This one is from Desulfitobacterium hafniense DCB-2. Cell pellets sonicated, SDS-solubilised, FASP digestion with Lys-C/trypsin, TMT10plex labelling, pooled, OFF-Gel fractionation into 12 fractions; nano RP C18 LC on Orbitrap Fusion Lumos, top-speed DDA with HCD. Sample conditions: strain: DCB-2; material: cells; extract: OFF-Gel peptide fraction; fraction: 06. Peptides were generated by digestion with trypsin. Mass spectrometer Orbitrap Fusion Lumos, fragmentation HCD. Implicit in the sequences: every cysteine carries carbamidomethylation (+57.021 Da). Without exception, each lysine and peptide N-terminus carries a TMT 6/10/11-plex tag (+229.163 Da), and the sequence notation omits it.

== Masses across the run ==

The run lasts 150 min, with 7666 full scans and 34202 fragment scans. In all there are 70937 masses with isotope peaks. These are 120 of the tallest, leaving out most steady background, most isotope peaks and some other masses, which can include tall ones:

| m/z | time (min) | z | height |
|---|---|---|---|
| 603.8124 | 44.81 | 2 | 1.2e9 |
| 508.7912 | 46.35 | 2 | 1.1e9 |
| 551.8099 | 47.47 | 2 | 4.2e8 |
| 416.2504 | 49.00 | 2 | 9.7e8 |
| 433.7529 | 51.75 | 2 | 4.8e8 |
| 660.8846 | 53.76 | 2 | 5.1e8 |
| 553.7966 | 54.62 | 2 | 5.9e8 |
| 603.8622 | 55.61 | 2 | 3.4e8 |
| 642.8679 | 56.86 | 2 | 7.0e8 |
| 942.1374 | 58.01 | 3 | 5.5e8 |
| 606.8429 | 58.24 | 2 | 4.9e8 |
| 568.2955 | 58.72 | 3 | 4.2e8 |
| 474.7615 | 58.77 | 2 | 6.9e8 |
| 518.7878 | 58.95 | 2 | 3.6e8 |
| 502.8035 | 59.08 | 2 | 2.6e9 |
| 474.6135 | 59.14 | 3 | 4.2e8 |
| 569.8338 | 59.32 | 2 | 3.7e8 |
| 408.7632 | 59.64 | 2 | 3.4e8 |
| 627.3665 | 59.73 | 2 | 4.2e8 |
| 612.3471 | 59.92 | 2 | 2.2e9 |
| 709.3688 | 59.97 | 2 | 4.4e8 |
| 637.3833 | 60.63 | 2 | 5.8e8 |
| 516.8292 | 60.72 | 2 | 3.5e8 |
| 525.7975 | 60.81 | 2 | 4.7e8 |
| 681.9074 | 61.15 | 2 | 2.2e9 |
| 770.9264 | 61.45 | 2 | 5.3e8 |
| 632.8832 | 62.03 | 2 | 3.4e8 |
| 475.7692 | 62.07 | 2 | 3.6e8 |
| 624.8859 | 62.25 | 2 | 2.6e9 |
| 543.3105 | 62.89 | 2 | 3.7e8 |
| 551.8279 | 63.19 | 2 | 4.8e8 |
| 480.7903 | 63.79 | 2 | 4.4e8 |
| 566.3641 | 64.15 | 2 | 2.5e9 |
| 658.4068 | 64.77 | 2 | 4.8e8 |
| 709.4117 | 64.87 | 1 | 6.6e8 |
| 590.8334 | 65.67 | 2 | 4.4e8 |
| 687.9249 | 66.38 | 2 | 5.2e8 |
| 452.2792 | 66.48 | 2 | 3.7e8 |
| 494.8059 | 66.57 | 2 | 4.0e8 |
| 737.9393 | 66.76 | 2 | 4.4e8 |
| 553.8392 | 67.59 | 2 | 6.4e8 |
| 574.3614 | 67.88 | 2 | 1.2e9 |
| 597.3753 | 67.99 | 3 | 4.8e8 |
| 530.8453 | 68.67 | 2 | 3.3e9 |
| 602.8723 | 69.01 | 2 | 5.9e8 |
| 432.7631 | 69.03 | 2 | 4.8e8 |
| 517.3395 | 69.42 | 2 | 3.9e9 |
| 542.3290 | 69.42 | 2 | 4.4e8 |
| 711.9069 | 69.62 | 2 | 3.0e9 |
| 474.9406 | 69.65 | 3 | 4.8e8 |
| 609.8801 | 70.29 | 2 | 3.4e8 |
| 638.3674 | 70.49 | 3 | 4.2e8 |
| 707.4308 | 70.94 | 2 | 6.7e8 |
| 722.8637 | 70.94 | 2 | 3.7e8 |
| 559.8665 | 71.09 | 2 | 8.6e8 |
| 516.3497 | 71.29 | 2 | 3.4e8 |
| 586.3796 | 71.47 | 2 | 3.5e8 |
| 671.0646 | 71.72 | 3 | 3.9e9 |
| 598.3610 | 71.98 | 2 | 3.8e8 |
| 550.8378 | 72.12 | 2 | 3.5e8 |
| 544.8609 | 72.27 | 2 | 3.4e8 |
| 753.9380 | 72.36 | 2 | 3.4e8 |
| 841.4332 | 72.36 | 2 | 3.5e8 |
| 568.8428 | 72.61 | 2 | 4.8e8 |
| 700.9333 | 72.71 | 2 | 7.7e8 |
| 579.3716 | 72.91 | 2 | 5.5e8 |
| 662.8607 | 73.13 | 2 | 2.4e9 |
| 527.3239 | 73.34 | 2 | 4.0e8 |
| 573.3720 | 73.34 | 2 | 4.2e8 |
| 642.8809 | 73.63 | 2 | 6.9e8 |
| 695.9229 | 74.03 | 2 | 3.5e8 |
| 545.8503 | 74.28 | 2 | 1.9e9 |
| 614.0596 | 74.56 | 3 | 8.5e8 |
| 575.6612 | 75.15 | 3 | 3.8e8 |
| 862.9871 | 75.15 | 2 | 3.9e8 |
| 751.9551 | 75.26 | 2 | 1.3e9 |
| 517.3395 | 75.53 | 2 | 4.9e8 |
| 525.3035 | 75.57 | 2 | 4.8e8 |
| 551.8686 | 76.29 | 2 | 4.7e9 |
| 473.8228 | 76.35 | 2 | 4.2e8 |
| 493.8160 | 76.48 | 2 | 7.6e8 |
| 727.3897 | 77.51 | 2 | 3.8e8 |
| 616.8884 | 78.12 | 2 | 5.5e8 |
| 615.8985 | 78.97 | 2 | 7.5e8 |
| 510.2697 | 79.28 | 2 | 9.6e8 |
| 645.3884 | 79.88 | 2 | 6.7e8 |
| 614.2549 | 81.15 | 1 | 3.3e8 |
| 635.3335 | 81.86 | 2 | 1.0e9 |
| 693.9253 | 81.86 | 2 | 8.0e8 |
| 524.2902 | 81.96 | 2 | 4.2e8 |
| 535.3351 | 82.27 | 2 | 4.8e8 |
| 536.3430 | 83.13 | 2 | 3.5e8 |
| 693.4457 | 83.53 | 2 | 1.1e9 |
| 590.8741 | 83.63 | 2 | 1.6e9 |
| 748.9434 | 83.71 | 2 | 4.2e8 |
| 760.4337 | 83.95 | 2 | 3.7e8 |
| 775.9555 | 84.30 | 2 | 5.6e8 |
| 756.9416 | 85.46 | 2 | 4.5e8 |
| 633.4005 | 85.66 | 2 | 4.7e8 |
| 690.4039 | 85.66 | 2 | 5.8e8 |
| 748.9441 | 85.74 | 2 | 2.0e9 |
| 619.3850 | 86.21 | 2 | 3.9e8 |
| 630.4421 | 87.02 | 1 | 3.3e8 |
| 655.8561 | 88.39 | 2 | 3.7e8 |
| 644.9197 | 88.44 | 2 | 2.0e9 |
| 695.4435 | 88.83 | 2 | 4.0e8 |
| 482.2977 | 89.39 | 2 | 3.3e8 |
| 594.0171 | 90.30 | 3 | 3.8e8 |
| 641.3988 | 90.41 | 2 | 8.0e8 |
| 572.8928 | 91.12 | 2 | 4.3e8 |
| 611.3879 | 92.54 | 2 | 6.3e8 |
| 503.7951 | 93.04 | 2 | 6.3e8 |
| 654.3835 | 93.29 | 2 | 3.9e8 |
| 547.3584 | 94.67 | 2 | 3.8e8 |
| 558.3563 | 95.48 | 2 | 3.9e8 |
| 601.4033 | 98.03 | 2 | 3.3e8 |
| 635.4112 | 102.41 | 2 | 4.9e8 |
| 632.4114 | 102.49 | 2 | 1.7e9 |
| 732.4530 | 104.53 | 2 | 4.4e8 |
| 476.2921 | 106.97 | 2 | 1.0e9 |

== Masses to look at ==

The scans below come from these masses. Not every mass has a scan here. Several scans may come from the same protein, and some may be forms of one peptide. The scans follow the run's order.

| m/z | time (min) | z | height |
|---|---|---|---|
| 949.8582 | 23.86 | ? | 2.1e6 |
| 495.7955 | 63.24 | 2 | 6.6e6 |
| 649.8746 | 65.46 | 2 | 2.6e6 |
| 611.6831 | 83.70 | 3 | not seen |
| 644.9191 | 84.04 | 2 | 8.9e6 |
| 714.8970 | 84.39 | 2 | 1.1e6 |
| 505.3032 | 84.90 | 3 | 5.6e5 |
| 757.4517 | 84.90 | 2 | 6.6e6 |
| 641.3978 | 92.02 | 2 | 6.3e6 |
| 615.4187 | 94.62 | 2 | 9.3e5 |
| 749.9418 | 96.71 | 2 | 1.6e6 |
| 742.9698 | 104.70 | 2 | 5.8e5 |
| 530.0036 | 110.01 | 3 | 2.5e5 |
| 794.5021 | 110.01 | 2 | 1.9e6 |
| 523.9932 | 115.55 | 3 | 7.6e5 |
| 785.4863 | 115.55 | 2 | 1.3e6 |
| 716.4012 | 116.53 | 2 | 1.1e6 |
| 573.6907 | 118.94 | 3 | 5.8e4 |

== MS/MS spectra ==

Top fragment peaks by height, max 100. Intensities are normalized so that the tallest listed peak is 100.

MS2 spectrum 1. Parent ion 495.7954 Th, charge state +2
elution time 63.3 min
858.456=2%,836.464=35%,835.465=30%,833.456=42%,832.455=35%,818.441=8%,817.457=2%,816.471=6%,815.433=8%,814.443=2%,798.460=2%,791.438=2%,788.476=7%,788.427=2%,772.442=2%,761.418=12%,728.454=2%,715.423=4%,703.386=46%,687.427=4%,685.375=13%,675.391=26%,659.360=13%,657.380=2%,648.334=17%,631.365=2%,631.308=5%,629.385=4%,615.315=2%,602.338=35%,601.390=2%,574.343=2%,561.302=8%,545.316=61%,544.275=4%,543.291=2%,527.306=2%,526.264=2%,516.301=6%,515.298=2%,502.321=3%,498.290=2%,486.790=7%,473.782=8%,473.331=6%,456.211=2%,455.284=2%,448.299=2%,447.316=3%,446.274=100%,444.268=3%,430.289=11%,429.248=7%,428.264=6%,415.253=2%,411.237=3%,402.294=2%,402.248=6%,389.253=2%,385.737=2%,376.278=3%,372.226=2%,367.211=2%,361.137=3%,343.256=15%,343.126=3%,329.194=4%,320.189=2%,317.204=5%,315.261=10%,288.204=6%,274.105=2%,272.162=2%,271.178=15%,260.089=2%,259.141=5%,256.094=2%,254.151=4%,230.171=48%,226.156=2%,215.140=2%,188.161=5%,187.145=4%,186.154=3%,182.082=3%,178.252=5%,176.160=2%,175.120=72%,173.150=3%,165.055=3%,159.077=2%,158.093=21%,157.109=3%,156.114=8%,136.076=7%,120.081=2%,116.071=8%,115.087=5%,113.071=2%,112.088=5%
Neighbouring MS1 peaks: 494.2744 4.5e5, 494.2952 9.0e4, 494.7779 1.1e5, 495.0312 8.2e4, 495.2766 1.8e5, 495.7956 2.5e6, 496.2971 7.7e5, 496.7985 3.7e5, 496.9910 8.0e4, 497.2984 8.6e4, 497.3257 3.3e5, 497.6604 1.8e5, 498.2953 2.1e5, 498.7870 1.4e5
Fragment annotation: 175.120 [y1], 288.204 [y2], 389.253 [y3], 446.274 [y4], 561.302 [y5], 648.334 [y6], 343.256 [b1], 430.289 [b2], 545.316 [b3], 602.338 [b4], 703.386 [b5], 816.471 [b6], 157.109 [y1-18], 158.093 [y1-17], 271.178 [y2-17], 372.226 [y3-17], 428.264 [y4-18], 429.248 [y4-17], 543.291 [y5-18], 544.275 [y5-17], 631.308 [y6-17], 527.306 [b3-18], 685.375 [b5-18], 798.460 [b6-18], 315.261 [a1], 402.294 [a2], 574.343 [a4], 675.391 [a5], 788.476 [a6], 486.790 [precursor-18^2+], 159.077 [GT internal], 187.145 [TL-28 internal], 215.140 [TL internal], 254.151 [GTL-18 internal], 256.094 [DGT-18 internal], 260.089 [SDG internal], 272.162 [GTL internal], 274.105 [DGT internal], 361.137 [SDGT internal], 112.088 [immonium R-17], 230.171 [cleaved tag]
Putative peptide: LSDGTLR
Chance of being right: 99%
From: SMC domain protein (Dhaf_0103, B8FY67)

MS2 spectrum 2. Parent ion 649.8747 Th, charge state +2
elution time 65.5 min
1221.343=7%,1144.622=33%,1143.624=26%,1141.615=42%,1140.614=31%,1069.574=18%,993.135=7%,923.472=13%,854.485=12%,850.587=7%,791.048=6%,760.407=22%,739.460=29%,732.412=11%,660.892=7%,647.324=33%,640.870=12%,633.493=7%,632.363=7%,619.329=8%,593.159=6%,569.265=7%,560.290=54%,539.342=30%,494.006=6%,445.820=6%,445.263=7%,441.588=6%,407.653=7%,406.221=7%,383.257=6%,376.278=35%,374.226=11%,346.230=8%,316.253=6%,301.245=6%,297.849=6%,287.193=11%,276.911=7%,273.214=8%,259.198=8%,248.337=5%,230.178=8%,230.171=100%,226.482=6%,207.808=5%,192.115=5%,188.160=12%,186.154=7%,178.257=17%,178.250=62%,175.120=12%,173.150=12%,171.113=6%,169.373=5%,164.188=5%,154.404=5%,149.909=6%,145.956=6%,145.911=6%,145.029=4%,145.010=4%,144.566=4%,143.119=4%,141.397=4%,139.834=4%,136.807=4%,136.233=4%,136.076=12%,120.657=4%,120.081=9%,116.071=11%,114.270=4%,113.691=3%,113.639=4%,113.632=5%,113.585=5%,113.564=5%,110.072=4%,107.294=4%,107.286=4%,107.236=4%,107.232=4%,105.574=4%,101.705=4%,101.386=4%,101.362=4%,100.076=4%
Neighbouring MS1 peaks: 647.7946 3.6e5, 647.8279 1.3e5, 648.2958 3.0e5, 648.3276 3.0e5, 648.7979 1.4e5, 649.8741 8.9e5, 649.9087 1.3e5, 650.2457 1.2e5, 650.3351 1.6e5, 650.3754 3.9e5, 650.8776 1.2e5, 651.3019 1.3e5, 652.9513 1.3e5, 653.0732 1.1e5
Fragment annotation: 376.278 [y1], 539.342 [y2], 739.460 [y4], 854.485 [y5], 287.193 [b1], 374.226 [b2], 445.263 [b3], 560.290 [b4], 647.324 [b5], 760.407 [b6], 923.472 [b7], 259.198 [a1], 346.230 [a2], 619.329 [a5], 732.412 [a6], 640.870 [precursor-18^2+], 136.076 [immonium Y], 230.171 [cleaved tag]
Putative peptide: GSADSIYK
Chance of being right: 99%
From: Spermatogenesis-associated protein 20-like TRX domain-containing protein (Dhaf_3335, B8G2K3)

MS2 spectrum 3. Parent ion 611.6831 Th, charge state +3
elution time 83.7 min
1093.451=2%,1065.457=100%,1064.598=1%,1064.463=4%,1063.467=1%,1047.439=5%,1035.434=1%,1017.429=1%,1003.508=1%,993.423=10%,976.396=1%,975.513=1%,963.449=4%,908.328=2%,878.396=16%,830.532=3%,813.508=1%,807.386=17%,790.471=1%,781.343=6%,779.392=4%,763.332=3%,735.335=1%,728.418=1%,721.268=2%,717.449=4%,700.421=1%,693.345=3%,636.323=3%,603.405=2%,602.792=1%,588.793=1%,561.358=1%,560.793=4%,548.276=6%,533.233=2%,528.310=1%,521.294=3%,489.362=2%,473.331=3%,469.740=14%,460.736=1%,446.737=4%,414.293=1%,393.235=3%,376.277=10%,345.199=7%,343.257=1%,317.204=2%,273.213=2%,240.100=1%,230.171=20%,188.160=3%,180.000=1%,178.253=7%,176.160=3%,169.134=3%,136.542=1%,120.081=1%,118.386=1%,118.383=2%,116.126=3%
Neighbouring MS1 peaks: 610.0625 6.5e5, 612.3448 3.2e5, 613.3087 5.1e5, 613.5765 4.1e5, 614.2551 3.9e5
Fragment annotation: 376.277 [y1], 489.362 [y2], 603.405 [y3], 717.449 [y4], 830.532 [y5], 393.235 [b1], 521.294 [b2], 636.323 [b3], 693.345 [b4], 807.386 [b5], 1003.508 [b7], 700.421 [y4-17], 813.508 [y5-17], 779.392 [a5], 975.513 [a7], 230.171 [cleaved tag]
Putative peptide: YQN[Deamidated]GNPVINNIK
Chance of being right: 98%
From: SMC domain protein (Dhaf_0103, B8FY67)

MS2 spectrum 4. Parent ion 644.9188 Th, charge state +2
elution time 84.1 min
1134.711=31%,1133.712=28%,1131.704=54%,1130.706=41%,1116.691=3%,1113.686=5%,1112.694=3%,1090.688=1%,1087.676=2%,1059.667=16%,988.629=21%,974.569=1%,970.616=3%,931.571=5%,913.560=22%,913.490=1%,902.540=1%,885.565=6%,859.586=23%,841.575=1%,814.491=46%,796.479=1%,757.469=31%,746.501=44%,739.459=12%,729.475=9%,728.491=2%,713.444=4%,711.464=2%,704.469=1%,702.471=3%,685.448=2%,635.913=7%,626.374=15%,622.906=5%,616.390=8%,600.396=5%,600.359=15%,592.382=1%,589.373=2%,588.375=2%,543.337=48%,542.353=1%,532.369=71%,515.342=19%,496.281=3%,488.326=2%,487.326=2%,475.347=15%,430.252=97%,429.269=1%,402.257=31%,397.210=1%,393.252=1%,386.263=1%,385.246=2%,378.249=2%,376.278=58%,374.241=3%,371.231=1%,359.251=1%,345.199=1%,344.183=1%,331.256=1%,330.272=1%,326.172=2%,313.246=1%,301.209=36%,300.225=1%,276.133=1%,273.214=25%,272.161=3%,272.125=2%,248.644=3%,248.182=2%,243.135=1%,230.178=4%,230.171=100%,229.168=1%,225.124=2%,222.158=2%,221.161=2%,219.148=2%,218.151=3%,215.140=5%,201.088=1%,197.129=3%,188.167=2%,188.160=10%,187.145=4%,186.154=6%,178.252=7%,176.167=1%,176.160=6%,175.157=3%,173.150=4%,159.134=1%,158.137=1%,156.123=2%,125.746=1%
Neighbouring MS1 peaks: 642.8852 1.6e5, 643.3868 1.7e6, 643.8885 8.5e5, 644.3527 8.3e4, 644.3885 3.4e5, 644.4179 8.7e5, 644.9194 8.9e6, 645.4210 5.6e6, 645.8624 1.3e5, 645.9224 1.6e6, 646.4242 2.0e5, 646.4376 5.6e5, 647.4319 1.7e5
Fragment annotation: 376.278 [y1], 475.347 [y2], 532.369 [y3], 746.501 [y5], 859.586 [y6], 988.629 [y7], 301.209 [b1], 430.252 [b2], 543.337 [b3], 757.469 [b5], 814.491 [b6], 913.560 [b7], 359.251 [y1-17], 728.491 [y5-18], 729.475 [y5-17], 841.575 [y6-18], 970.616 [y7-18], 626.374 [b4-18], 739.459 [b5-18], 796.479 [b6-18], 273.214 [a1], 402.257 [a2], 515.342 [a3], 885.565 [a7], 635.913 [precursor-18^2+], 187.145 [IT-28 internal], 197.129 [IT-18 internal], 215.140 [IT internal], 225.124 [EI-18 internal], 243.135 [EI internal], 272.161 [TIG internal], 326.172 [EIT-18 internal], 344.183 [EIT internal], 371.231 [TIGV internal], 385.246 [ITIG internal], 230.171 [cleaved tag]
Putative peptide: AEITIGVK
Chance of being right: 99%
From: Thioesterase superfamily protein (Dhaf_3066, B8G028)

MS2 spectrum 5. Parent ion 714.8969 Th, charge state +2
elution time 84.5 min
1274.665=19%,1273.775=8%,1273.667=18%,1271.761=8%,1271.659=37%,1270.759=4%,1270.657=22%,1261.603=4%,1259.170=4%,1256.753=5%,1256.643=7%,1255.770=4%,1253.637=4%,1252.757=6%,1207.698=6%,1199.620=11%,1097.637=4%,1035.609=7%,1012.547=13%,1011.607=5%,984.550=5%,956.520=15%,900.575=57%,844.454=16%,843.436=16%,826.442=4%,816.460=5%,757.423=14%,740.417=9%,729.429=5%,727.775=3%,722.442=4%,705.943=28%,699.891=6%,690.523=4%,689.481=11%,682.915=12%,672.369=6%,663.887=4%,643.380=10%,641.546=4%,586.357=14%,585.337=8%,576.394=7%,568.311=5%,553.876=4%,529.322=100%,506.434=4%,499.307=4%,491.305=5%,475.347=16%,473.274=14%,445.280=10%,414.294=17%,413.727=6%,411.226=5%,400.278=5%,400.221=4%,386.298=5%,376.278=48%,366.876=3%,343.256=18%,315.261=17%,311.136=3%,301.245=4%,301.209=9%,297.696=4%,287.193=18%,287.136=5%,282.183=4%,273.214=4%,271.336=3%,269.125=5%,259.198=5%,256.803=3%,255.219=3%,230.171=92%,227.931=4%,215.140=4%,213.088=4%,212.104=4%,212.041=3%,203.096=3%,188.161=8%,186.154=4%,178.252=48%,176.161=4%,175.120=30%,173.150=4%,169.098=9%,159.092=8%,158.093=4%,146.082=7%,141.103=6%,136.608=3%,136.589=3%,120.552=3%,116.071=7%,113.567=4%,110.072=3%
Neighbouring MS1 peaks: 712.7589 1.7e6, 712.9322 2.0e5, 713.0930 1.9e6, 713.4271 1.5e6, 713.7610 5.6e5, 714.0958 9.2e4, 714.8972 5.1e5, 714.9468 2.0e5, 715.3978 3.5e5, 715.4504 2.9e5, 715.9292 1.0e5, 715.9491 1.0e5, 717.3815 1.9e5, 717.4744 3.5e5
Fragment annotation: 175.120 [y1], 585.337 [y5], 672.369 [y6], 843.436 [y8], 956.520 [y9], 287.193 [b1], 473.274 [b2], 586.357 [b3], 643.380 [b4], 757.423 [b5], 844.454 [b6], 1012.547 [b8], 158.093 [y1-17], 287.136 [y2-17], 400.221 [y3-17], 568.311 [y5-17], 826.442 [b6-18], 259.198 [a1], 445.280 [a2], 729.429 [a5], 816.460 [a6], 984.550 [a8], 159.092 [immonium W], 230.171 [cleaved tag]
Putative peptide: GWLGNSPALQ[Deamidated]R
Chance of being right: 99%
From: Polysulphide reductase NrfD (Dhaf_3359, B8G2M7)

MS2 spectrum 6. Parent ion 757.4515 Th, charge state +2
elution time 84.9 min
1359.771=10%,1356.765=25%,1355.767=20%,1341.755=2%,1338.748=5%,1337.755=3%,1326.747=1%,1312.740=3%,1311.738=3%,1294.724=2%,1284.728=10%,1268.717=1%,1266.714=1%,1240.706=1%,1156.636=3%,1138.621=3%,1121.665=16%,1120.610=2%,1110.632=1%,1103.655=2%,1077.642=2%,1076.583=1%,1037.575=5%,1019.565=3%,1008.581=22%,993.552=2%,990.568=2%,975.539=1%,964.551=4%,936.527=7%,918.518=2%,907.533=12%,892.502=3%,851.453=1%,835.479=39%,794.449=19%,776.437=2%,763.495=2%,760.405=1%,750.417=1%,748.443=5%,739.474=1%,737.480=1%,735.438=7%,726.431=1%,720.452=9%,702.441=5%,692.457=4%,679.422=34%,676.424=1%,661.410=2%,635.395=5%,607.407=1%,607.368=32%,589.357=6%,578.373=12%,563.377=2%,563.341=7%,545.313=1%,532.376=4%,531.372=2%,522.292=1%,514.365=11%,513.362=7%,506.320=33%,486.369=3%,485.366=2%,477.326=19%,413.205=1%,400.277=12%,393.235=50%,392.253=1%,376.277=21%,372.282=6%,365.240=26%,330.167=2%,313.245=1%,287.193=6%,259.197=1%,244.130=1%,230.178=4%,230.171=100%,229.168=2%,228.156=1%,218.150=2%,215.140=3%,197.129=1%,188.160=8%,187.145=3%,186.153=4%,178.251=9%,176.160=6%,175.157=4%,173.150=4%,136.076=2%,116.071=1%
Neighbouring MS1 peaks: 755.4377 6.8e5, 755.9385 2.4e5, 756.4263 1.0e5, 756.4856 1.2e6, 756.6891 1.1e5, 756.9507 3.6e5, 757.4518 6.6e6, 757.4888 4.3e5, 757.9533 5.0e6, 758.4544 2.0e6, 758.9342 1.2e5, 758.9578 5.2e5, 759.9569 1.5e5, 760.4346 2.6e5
Fragment annotation: 376.277 [y1], 477.326 [y2], 578.373 [y3], 679.422 [y4], 794.449 [y5], 907.533 [y6], 1008.581 [y7], 1121.665 [y8], 393.235 [b1], 506.320 [b2], 607.368 [b3], 720.452 [b4], 835.479 [b5], 936.527 [b6], 1037.575 [b7], 1138.621 [b8], 661.410 [y4-18], 776.437 [y5-18], 990.568 [y7-18], 1103.655 [y8-18], 589.357 [b3-18], 702.441 [b4-18], 918.518 [b6-18], 1019.565 [b7-18], 1120.610 [b8-18], 365.240 [a1], 692.457 [a4], 1110.632 [a8], 748.443 [precursor-18^2+], 187.145 [LT-28 internal], 197.129 [LT-18 internal], 215.140 [LT internal], 330.167 [TID internal], 136.076 [immonium Y], 230.171 [cleaved tag]
Putative peptide: YLTIDTTTK
Chance of being right: 99%
From: Peptidase M22 glycoprotease (Dhaf_1391, B8G2C9)

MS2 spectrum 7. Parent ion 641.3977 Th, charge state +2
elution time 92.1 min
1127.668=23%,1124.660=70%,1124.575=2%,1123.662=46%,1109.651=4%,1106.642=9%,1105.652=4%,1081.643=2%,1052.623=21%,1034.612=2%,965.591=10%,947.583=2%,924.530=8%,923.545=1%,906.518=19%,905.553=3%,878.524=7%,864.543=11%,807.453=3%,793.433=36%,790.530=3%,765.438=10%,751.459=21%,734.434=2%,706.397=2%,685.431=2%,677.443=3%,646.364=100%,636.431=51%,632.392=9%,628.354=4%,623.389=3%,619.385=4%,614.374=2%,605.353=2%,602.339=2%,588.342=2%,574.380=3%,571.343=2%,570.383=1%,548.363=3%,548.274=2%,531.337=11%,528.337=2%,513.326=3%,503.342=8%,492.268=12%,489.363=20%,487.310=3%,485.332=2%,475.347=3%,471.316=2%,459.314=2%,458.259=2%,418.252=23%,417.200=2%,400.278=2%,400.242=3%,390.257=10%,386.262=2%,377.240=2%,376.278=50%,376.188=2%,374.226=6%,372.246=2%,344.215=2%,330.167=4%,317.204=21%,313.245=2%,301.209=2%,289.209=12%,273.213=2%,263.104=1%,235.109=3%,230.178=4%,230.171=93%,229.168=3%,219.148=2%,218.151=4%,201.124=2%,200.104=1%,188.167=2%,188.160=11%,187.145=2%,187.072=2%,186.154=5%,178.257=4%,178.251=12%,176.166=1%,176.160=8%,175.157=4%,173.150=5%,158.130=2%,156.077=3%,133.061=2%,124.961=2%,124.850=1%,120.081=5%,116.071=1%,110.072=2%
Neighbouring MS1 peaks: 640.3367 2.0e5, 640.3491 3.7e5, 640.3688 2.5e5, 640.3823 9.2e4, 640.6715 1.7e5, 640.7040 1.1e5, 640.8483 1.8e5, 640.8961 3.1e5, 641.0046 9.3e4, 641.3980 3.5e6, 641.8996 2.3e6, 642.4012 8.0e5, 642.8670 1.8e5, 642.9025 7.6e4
Fragment annotation: 376.278 [y1], 489.363 [y2], 636.431 [y3], 751.459 [y4], 864.543 [y5], 965.591 [y6], 317.204 [b1], 418.252 [b2], 531.337 [b3], 646.364 [b4], 793.433 [b5], 906.518 [b6], 734.434 [y4-17], 947.583 [y6-18], 400.242 [b2-18], 513.326 [b3-18], 628.354 [b4-18], 289.209 [a1], 390.257 [a2], 503.342 [a3], 765.438 [a5], 878.524 [a6], 632.392 [precursor-18^2+], 235.109 [DF-28 internal], 263.104 [DF internal], 330.167 [TLD internal], 376.188 [LDF internal], 120.081 [immonium F], 230.171 [cleaved tag]
Putative peptide: STLDFIK
Chance of being right: 95%
From: Cytochrome c biogenesis protein transmembrane region (Dhaf_2284, B8FSV4)

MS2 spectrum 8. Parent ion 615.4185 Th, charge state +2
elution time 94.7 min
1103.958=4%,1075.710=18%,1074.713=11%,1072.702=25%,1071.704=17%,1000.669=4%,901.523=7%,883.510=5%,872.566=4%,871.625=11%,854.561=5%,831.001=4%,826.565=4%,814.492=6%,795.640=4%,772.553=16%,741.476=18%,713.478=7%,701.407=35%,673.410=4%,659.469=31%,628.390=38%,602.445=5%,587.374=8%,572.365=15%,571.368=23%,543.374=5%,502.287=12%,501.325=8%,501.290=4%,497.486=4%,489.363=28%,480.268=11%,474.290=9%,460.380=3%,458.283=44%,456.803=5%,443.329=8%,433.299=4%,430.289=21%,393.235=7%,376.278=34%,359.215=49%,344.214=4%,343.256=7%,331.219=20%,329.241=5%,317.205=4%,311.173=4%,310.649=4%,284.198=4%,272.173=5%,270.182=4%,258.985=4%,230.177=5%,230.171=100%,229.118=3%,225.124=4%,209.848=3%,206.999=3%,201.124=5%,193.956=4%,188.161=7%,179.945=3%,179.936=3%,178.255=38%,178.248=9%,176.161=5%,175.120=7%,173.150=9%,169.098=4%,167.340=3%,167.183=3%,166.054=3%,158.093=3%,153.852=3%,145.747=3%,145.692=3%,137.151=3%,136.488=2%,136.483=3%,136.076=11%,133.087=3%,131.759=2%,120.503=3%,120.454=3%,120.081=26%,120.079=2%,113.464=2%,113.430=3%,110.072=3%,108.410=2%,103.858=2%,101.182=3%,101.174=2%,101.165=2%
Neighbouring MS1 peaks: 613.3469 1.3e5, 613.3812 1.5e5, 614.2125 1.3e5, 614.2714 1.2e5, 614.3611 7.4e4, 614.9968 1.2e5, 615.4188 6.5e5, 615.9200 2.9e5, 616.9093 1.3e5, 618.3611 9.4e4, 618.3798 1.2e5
Fragment annotation: 376.278 [y1], 489.363 [y2], 602.445 [y3], 659.469 [y4], 772.553 [y5], 871.625 [y6], 359.215 [b1], 458.283 [b2], 571.368 [b3], 628.390 [b4], 741.476 [b5], 854.561 [b6], 331.219 [a1], 430.289 [a2], 543.374 [a3], 713.478 [a5], 826.565 [a6], 270.182 [VIG internal], 284.198 [IGI internal], 230.171 [cleaved tag]
Putative peptide: EVIGILK
Chance of being right: 50%
Could also be: EVLGIIK [50%]
Leucine and isoleucine cannot be told apart here.
From: Uncharacterized protein (Dhaf_4011, B8FT05)

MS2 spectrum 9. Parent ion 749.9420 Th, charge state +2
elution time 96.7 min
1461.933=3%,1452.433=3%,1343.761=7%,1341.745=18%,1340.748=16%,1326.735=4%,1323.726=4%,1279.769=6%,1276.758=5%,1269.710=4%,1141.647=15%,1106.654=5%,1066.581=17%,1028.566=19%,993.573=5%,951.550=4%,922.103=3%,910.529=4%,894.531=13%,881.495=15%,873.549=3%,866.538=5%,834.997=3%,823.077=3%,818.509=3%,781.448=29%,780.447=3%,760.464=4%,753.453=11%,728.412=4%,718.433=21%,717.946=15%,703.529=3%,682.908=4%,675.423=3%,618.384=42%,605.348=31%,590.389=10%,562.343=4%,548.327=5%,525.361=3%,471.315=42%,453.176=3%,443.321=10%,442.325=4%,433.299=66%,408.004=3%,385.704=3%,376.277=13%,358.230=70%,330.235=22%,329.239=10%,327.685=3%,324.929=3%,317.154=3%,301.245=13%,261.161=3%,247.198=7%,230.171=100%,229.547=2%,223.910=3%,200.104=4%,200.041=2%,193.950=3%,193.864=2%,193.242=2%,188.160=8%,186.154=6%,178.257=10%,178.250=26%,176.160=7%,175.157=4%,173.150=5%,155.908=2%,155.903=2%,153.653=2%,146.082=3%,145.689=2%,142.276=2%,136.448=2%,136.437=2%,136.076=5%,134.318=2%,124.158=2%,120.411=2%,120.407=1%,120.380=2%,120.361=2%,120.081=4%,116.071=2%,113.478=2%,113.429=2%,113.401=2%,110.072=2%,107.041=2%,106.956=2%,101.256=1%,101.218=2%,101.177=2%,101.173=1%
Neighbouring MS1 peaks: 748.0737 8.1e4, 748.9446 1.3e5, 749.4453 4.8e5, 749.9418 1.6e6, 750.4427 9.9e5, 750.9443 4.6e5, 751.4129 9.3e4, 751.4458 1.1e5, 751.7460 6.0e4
Fragment annotation: 376.277 [y1], 433.299 [y2], 548.327 [y3], 605.348 [y4], 718.433 [y5], 881.495 [y6], 1028.566 [y7], 1141.647 [y8], 358.230 [b1], 471.315 [b2], 618.384 [b3], 781.448 [b4], 894.531 [b5], 951.550 [b6], 1066.581 [b7], 330.235 [a1], 443.321 [a2], 590.389 [a3], 753.453 [a4], 866.538 [a5], 261.161 [LF internal], 120.081 [immonium F], 136.076 [immonium Y], 230.171 [cleaved tag]
Putative peptide: QLFYLGDGK
Chance of being right: 99%
From: Diguanylate cyclase (Dhaf_0567, B8FUY7)

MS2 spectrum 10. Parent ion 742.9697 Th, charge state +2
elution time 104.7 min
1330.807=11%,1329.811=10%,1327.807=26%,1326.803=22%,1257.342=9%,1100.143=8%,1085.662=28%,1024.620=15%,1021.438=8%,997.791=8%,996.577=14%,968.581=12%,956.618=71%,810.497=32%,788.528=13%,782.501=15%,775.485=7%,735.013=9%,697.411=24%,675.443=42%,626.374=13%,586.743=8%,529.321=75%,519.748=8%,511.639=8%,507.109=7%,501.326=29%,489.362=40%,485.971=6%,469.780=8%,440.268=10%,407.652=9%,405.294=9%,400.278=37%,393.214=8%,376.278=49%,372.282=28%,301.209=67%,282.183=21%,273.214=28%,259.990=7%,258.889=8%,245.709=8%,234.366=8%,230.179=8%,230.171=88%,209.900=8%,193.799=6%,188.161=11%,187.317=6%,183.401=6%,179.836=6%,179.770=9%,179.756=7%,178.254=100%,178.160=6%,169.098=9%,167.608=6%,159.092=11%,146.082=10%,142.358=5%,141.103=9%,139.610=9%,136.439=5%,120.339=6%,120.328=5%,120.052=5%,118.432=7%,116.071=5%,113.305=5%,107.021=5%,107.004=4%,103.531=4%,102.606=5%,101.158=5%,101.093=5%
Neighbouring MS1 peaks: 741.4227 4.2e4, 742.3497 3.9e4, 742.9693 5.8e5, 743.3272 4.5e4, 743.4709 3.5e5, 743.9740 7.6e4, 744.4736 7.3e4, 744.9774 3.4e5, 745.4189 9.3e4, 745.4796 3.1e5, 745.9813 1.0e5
Fragment annotation: 376.278 [y1], 489.362 [y2], 675.443 [y3], 788.528 [y4], 956.618 [y6], 1085.662 [y7], 301.209 [b1], 400.278 [b2], 529.321 [b3], 626.374 [b4], 697.411 [b5], 810.497 [b6], 996.577 [b7], 273.214 [a1], 372.282 [a2], 501.326 [a3], 782.501 [a6], 968.581 [a7], 141.103 [PA-28 internal], 169.098 [PA internal], 282.183 [PAL internal], 159.092 [immonium W], 230.171 [cleaved tag]
Putative peptide: AVEPALWLK
Chance of being right: 99%
From: Peptidase M22 glycoprotease (Dhaf_1391, B8G2C9)

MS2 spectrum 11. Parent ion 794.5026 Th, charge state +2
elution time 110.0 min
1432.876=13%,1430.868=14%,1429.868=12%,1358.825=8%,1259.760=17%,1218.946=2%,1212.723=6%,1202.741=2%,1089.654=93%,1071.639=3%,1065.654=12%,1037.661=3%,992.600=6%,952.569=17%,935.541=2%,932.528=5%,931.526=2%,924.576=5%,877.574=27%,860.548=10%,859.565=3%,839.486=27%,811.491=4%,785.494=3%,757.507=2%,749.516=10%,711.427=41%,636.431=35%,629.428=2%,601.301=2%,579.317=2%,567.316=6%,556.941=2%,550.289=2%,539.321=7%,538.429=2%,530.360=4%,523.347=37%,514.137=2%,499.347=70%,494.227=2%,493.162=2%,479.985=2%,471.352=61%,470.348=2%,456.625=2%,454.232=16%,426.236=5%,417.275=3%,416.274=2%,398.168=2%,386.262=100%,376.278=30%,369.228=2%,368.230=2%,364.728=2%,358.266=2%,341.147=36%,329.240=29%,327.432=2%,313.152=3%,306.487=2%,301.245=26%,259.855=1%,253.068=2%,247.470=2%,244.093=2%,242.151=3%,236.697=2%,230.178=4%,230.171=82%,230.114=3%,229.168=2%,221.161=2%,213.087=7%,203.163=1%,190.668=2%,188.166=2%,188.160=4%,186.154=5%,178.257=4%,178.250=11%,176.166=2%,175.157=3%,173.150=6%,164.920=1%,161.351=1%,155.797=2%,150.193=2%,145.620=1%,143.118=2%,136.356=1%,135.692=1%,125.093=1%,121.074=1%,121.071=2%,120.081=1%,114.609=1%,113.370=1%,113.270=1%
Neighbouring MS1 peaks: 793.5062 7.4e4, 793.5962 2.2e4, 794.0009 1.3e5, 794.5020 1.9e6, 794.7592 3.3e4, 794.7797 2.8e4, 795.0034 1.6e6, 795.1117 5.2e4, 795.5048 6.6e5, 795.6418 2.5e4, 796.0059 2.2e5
Fragment annotation: 376.278 [y1], 523.347 [y2], 636.431 [y3], 749.516 [y4], 877.574 [y5], 992.600 [y6], 1089.654 [y7], 1202.741 [y8], 1259.760 [y9], 329.240 [b1], 386.262 [b2], 499.347 [b3], 711.427 [b5], 839.486 [b6], 952.569 [b7], 1065.654 [b8], 1212.723 [b9], 860.548 [y5-17], 1071.639 [y7-18], 935.541 [b7-17], 301.245 [a1], 358.266 [a2], 471.352 [a3], 811.491 [a6], 924.576 [a7], 1037.661 [a8], 785.494 [precursor-18^2+], 213.087 [PD internal], 242.151 [QI internal], 244.093 [DQ internal], 341.147 [PDQ internal], 454.232 [IPDQ internal], 567.316 [PDQIL internal], 120.081 [immonium F], 230.171 [cleaved tag]
Putative peptide: VGIPDQILFK
Chance of being right: 99%
From: Diguanylate cyclase and metal dependent phosphohydrolase (Dhaf_4565, B8FWR8)

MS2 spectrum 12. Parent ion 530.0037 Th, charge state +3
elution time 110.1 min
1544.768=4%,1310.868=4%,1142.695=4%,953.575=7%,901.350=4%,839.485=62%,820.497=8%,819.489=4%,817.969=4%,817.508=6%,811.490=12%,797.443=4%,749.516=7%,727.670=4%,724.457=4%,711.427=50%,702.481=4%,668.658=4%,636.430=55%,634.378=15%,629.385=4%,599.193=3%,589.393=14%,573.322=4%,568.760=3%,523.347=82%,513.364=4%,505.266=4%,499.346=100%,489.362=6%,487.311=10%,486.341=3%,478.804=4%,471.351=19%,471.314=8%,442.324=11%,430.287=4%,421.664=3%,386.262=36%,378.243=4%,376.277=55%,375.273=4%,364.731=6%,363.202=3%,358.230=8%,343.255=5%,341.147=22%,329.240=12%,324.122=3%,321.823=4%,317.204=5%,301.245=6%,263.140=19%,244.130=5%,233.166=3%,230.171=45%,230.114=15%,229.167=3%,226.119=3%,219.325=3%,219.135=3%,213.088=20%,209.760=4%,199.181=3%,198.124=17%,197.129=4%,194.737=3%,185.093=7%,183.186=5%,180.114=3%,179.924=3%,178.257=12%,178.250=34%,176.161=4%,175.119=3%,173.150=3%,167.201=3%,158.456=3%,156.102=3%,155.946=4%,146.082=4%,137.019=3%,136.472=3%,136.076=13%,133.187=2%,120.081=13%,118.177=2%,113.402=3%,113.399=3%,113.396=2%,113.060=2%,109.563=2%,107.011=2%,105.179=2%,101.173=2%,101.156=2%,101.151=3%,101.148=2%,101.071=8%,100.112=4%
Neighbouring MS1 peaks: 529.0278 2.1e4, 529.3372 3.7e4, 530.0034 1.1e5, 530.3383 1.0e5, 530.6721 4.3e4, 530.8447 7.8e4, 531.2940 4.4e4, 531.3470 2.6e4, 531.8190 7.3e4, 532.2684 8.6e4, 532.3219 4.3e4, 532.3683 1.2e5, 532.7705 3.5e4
The same neutral mass as scan 11, in a different charge state and at about the same time. Shared peaks include that scan's b2, b3, b5, b6, y1, y2, y3 and y4.
Fragment annotation: 376.277 [y1], 523.347 [y2], 636.430 [y3], 749.516 [y4], 329.240 [b1], 386.262 [b2], 499.346 [b3], 711.427 [b5], 839.485 [b6], 301.245 [a1], 471.351 [a3], 811.490 [a6], 185.093 [PD-28 internal], 213.088 [PD internal], 341.147 [PDQ internal], 101.071 [immonium Q], 120.081 [immonium F], 230.171 [cleaved tag]
Putative peptide: VGIPDQILFK
Chance of being right: 99%
From: Diguanylate cyclase and metal dependent phosphohydrolase (Dhaf_4565, B8FWR8)

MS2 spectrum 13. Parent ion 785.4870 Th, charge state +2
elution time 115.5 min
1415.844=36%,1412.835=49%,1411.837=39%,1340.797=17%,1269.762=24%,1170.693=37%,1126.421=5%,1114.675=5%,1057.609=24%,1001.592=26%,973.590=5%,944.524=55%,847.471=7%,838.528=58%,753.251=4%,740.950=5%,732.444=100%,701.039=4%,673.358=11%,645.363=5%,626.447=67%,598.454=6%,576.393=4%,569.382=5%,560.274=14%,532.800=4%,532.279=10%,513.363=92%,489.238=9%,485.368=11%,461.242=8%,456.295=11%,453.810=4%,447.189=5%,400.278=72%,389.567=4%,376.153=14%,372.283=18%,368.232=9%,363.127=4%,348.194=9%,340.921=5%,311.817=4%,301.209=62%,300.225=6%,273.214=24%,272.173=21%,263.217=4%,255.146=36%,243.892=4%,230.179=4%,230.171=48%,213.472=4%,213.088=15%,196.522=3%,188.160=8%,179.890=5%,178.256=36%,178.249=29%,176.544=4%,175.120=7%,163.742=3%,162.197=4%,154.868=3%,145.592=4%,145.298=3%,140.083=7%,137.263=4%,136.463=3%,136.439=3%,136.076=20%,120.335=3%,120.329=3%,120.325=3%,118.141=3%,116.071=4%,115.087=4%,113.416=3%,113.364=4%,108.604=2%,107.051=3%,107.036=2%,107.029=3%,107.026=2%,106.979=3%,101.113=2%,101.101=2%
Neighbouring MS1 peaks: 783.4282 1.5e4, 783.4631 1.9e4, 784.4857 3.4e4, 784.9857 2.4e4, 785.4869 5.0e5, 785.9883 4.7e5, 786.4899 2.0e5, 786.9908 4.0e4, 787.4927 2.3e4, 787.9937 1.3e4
Fragment annotation: 175.120 [y1], 272.173 [y2], 456.295 [y4], 569.382 [y5], 732.444 [y6], 847.471 [y7], 944.524 [y8], 1057.609 [y9], 1170.693 [y10], 1269.762 [y11], 301.209 [b1], 400.278 [b2], 513.363 [b3], 626.447 [b4], 838.528 [b6], 1001.592 [b7], 1114.675 [b8], 255.146 [y2-17], 368.232 [y3-17], 273.214 [a1], 372.283 [a2], 485.368 [a3], 598.454 [a4], 213.088 [PD internal], 348.194 [YLA internal], 376.153 [PDY internal], 489.238 [LPDY internal], 560.274 [PDYLA internal], 673.358 [PDYLAL internal], 136.076 [immonium Y], 230.171 [cleaved tag]
Putative peptide: AVLLPDYLALPR
Chance of being right: 99%
From: Peptidase M22 glycoprotease (Dhaf_1391, B8G2C9)

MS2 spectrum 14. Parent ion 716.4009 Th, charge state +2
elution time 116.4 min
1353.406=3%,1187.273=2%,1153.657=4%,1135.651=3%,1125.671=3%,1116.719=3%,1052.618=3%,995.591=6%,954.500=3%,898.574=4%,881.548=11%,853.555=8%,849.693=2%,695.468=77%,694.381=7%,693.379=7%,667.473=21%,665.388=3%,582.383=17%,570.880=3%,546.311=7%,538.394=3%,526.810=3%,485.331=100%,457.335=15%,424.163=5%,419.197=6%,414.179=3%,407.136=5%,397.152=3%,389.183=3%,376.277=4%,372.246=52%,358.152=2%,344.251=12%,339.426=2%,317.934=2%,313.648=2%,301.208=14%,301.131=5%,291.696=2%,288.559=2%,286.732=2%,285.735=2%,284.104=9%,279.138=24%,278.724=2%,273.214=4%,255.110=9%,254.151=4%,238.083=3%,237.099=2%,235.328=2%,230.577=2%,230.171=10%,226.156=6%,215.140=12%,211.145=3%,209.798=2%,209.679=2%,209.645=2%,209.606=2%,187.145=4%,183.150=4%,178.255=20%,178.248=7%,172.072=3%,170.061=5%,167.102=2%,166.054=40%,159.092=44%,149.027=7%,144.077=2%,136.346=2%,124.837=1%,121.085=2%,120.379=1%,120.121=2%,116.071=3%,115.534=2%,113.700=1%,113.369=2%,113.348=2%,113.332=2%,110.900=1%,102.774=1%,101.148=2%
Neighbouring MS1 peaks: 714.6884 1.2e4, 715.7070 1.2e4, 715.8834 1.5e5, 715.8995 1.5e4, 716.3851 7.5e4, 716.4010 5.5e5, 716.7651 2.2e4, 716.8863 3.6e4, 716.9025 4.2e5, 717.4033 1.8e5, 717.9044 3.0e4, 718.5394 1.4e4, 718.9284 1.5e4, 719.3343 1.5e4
Fragment annotation: 166.054 [y1], 279.138 [y2], 301.208 [b1], 372.246 [b2], 485.331 [b3], 582.383 [b4], 695.468 [b5], 881.548 [b6], 995.591 [b7], 1052.618 [b8], 1153.657 [b9], 215.140 [y2-64], 419.197 [y4-18], 1135.651 [b9-18], 273.214 [a1], 344.251 [a2], 457.335 [a3], 667.473 [a5], 853.555 [a6], 1125.671 [a9], 144.077 [NG-28 internal], 172.072 [NG internal], 183.150 [LP-28 internal], 211.145 [LP internal], 301.131 [WN internal], 358.152 [WNG internal], 159.092 [immonium W], 230.171 [cleaved tag]
Putative peptide: AALPIWNGTLM[Oxidation]
Chance of being right: 99%
From: Polysulphide reductase NrfD (Dhaf_3359, B8G2M7)

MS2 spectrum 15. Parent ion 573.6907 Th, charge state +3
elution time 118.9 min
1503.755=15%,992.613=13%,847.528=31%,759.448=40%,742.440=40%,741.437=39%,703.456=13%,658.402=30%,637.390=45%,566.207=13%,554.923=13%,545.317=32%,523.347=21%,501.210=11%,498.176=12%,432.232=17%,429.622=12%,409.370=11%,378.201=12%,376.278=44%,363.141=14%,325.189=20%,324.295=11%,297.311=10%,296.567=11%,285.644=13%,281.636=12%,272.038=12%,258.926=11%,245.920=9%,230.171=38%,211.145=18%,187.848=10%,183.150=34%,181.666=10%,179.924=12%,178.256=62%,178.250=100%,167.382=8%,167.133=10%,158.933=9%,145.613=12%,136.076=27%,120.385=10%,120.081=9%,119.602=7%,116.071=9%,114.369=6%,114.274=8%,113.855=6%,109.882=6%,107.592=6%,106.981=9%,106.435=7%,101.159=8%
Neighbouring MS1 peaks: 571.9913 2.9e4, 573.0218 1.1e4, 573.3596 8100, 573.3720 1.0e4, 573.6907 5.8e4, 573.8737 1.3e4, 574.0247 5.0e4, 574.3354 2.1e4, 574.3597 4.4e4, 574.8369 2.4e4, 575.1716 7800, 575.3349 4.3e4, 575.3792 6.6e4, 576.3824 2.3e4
Fragment annotation: 376.278 [y1], 523.347 [y2], 637.390 [y3], 847.528 [y5], 432.232 [b2], 545.317 [b3], 658.402 [b4], 759.448 [b5], 741.437 [b5-18], 325.189 [PLN internal], 120.081 [immonium F], 230.171 [cleaved tag]
Putative peptide: DSILTIPLNFK
Chance of being right: 99%
From: Diguanylate cyclase and metal dependent phosphohydrolase (Dhaf_4565, B8FWR8)

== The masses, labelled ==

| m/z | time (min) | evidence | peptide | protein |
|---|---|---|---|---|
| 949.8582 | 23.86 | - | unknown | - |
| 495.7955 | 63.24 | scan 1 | LSDGTLR | SMC domain protein (B8FY67) |
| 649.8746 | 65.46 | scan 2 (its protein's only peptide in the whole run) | GSADSIYK | Spermatogenesis-associated protein 20-like TRX domain-containing protein (B8G2K3) (rests on one peptide) |
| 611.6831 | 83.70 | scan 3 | YQN[Deamidated]GNPVINNIK | SMC domain protein (B8FY67) |
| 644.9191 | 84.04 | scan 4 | AEITIGVK | Thioesterase superfamily protein (B8G028) |
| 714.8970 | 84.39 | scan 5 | GWLGNSPALQ[Deamidated]R | Polysulphide reductase NrfD (B8G2M7) |
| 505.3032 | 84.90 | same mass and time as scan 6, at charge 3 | YLTIDTTTK | Peptidase M22 glycoprotease (B8G2C9) |
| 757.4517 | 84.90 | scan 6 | YLTIDTTTK | Peptidase M22 glycoprotease (B8G2C9) |
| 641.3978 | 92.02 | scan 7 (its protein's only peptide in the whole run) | STLDFIK | Cytochrome c biogenesis protein transmembrane region (B8FSV4) (rests on one peptide) |
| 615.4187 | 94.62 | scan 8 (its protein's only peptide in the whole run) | EVIGILK (I or L uncertain) | Uncharacterized protein (B8FT05) (rests on one peptide) |
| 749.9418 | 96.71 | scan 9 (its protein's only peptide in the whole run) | QLFYLGDGK | Diguanylate cyclase (B8FUY7) (rests on one peptide) |
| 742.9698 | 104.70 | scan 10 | AVEPALWLK | Peptidase M22 glycoprotease (B8G2C9) |
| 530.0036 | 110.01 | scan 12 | VGIPDQILFK | Diguanylate cyclase and metal dependent phosphohydrolase (B8FWR8) |
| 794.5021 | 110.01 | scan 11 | VGIPDQILFK | Diguanylate cyclase and metal dependent phosphohydrolase (B8FWR8) |
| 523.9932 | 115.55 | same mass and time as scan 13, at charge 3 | AVLLPDYLALPR | Peptidase M22 glycoprotease (B8G2C9) |
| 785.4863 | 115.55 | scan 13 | AVLLPDYLALPR | Peptidase M22 glycoprotease (B8G2C9) |
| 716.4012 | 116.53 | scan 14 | AALPIWNGTLM[Oxidation] | Polysulphide reductase NrfD (B8G2M7) |
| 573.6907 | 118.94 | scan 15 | DSILTIPLNFK | Diguanylate cyclase and metal dependent phosphohydrolase (B8FWR8) |

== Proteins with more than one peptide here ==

- Scans 1 and 3: 2 peptides of SMC domain protein (Dhaf_0103, B8FY67). These scans cover residues 138-149 and 279-285 of its 395 residues.
- Scans 5 and 14: 2 peptides of Polysulphide reductase NrfD (Dhaf_3359, B8G2M7). These scans cover residues 32-42 and 303-313 of its 313 residues.
- Scans 6, 10 and 13: 3 peptides of Peptidase M22 glycoprotease (Dhaf_1391, B8G2C9). These scans cover residues 3-11, 143-151 and 182-193 of its 238 residues.
- Scans 11, 12 and 15: 2 peptides of Diguanylate cyclase and metal dependent phosphohydrolase (Dhaf_4565, B8FWR8). These scans cover residues 316-326 and 712-721 of its 833 residues.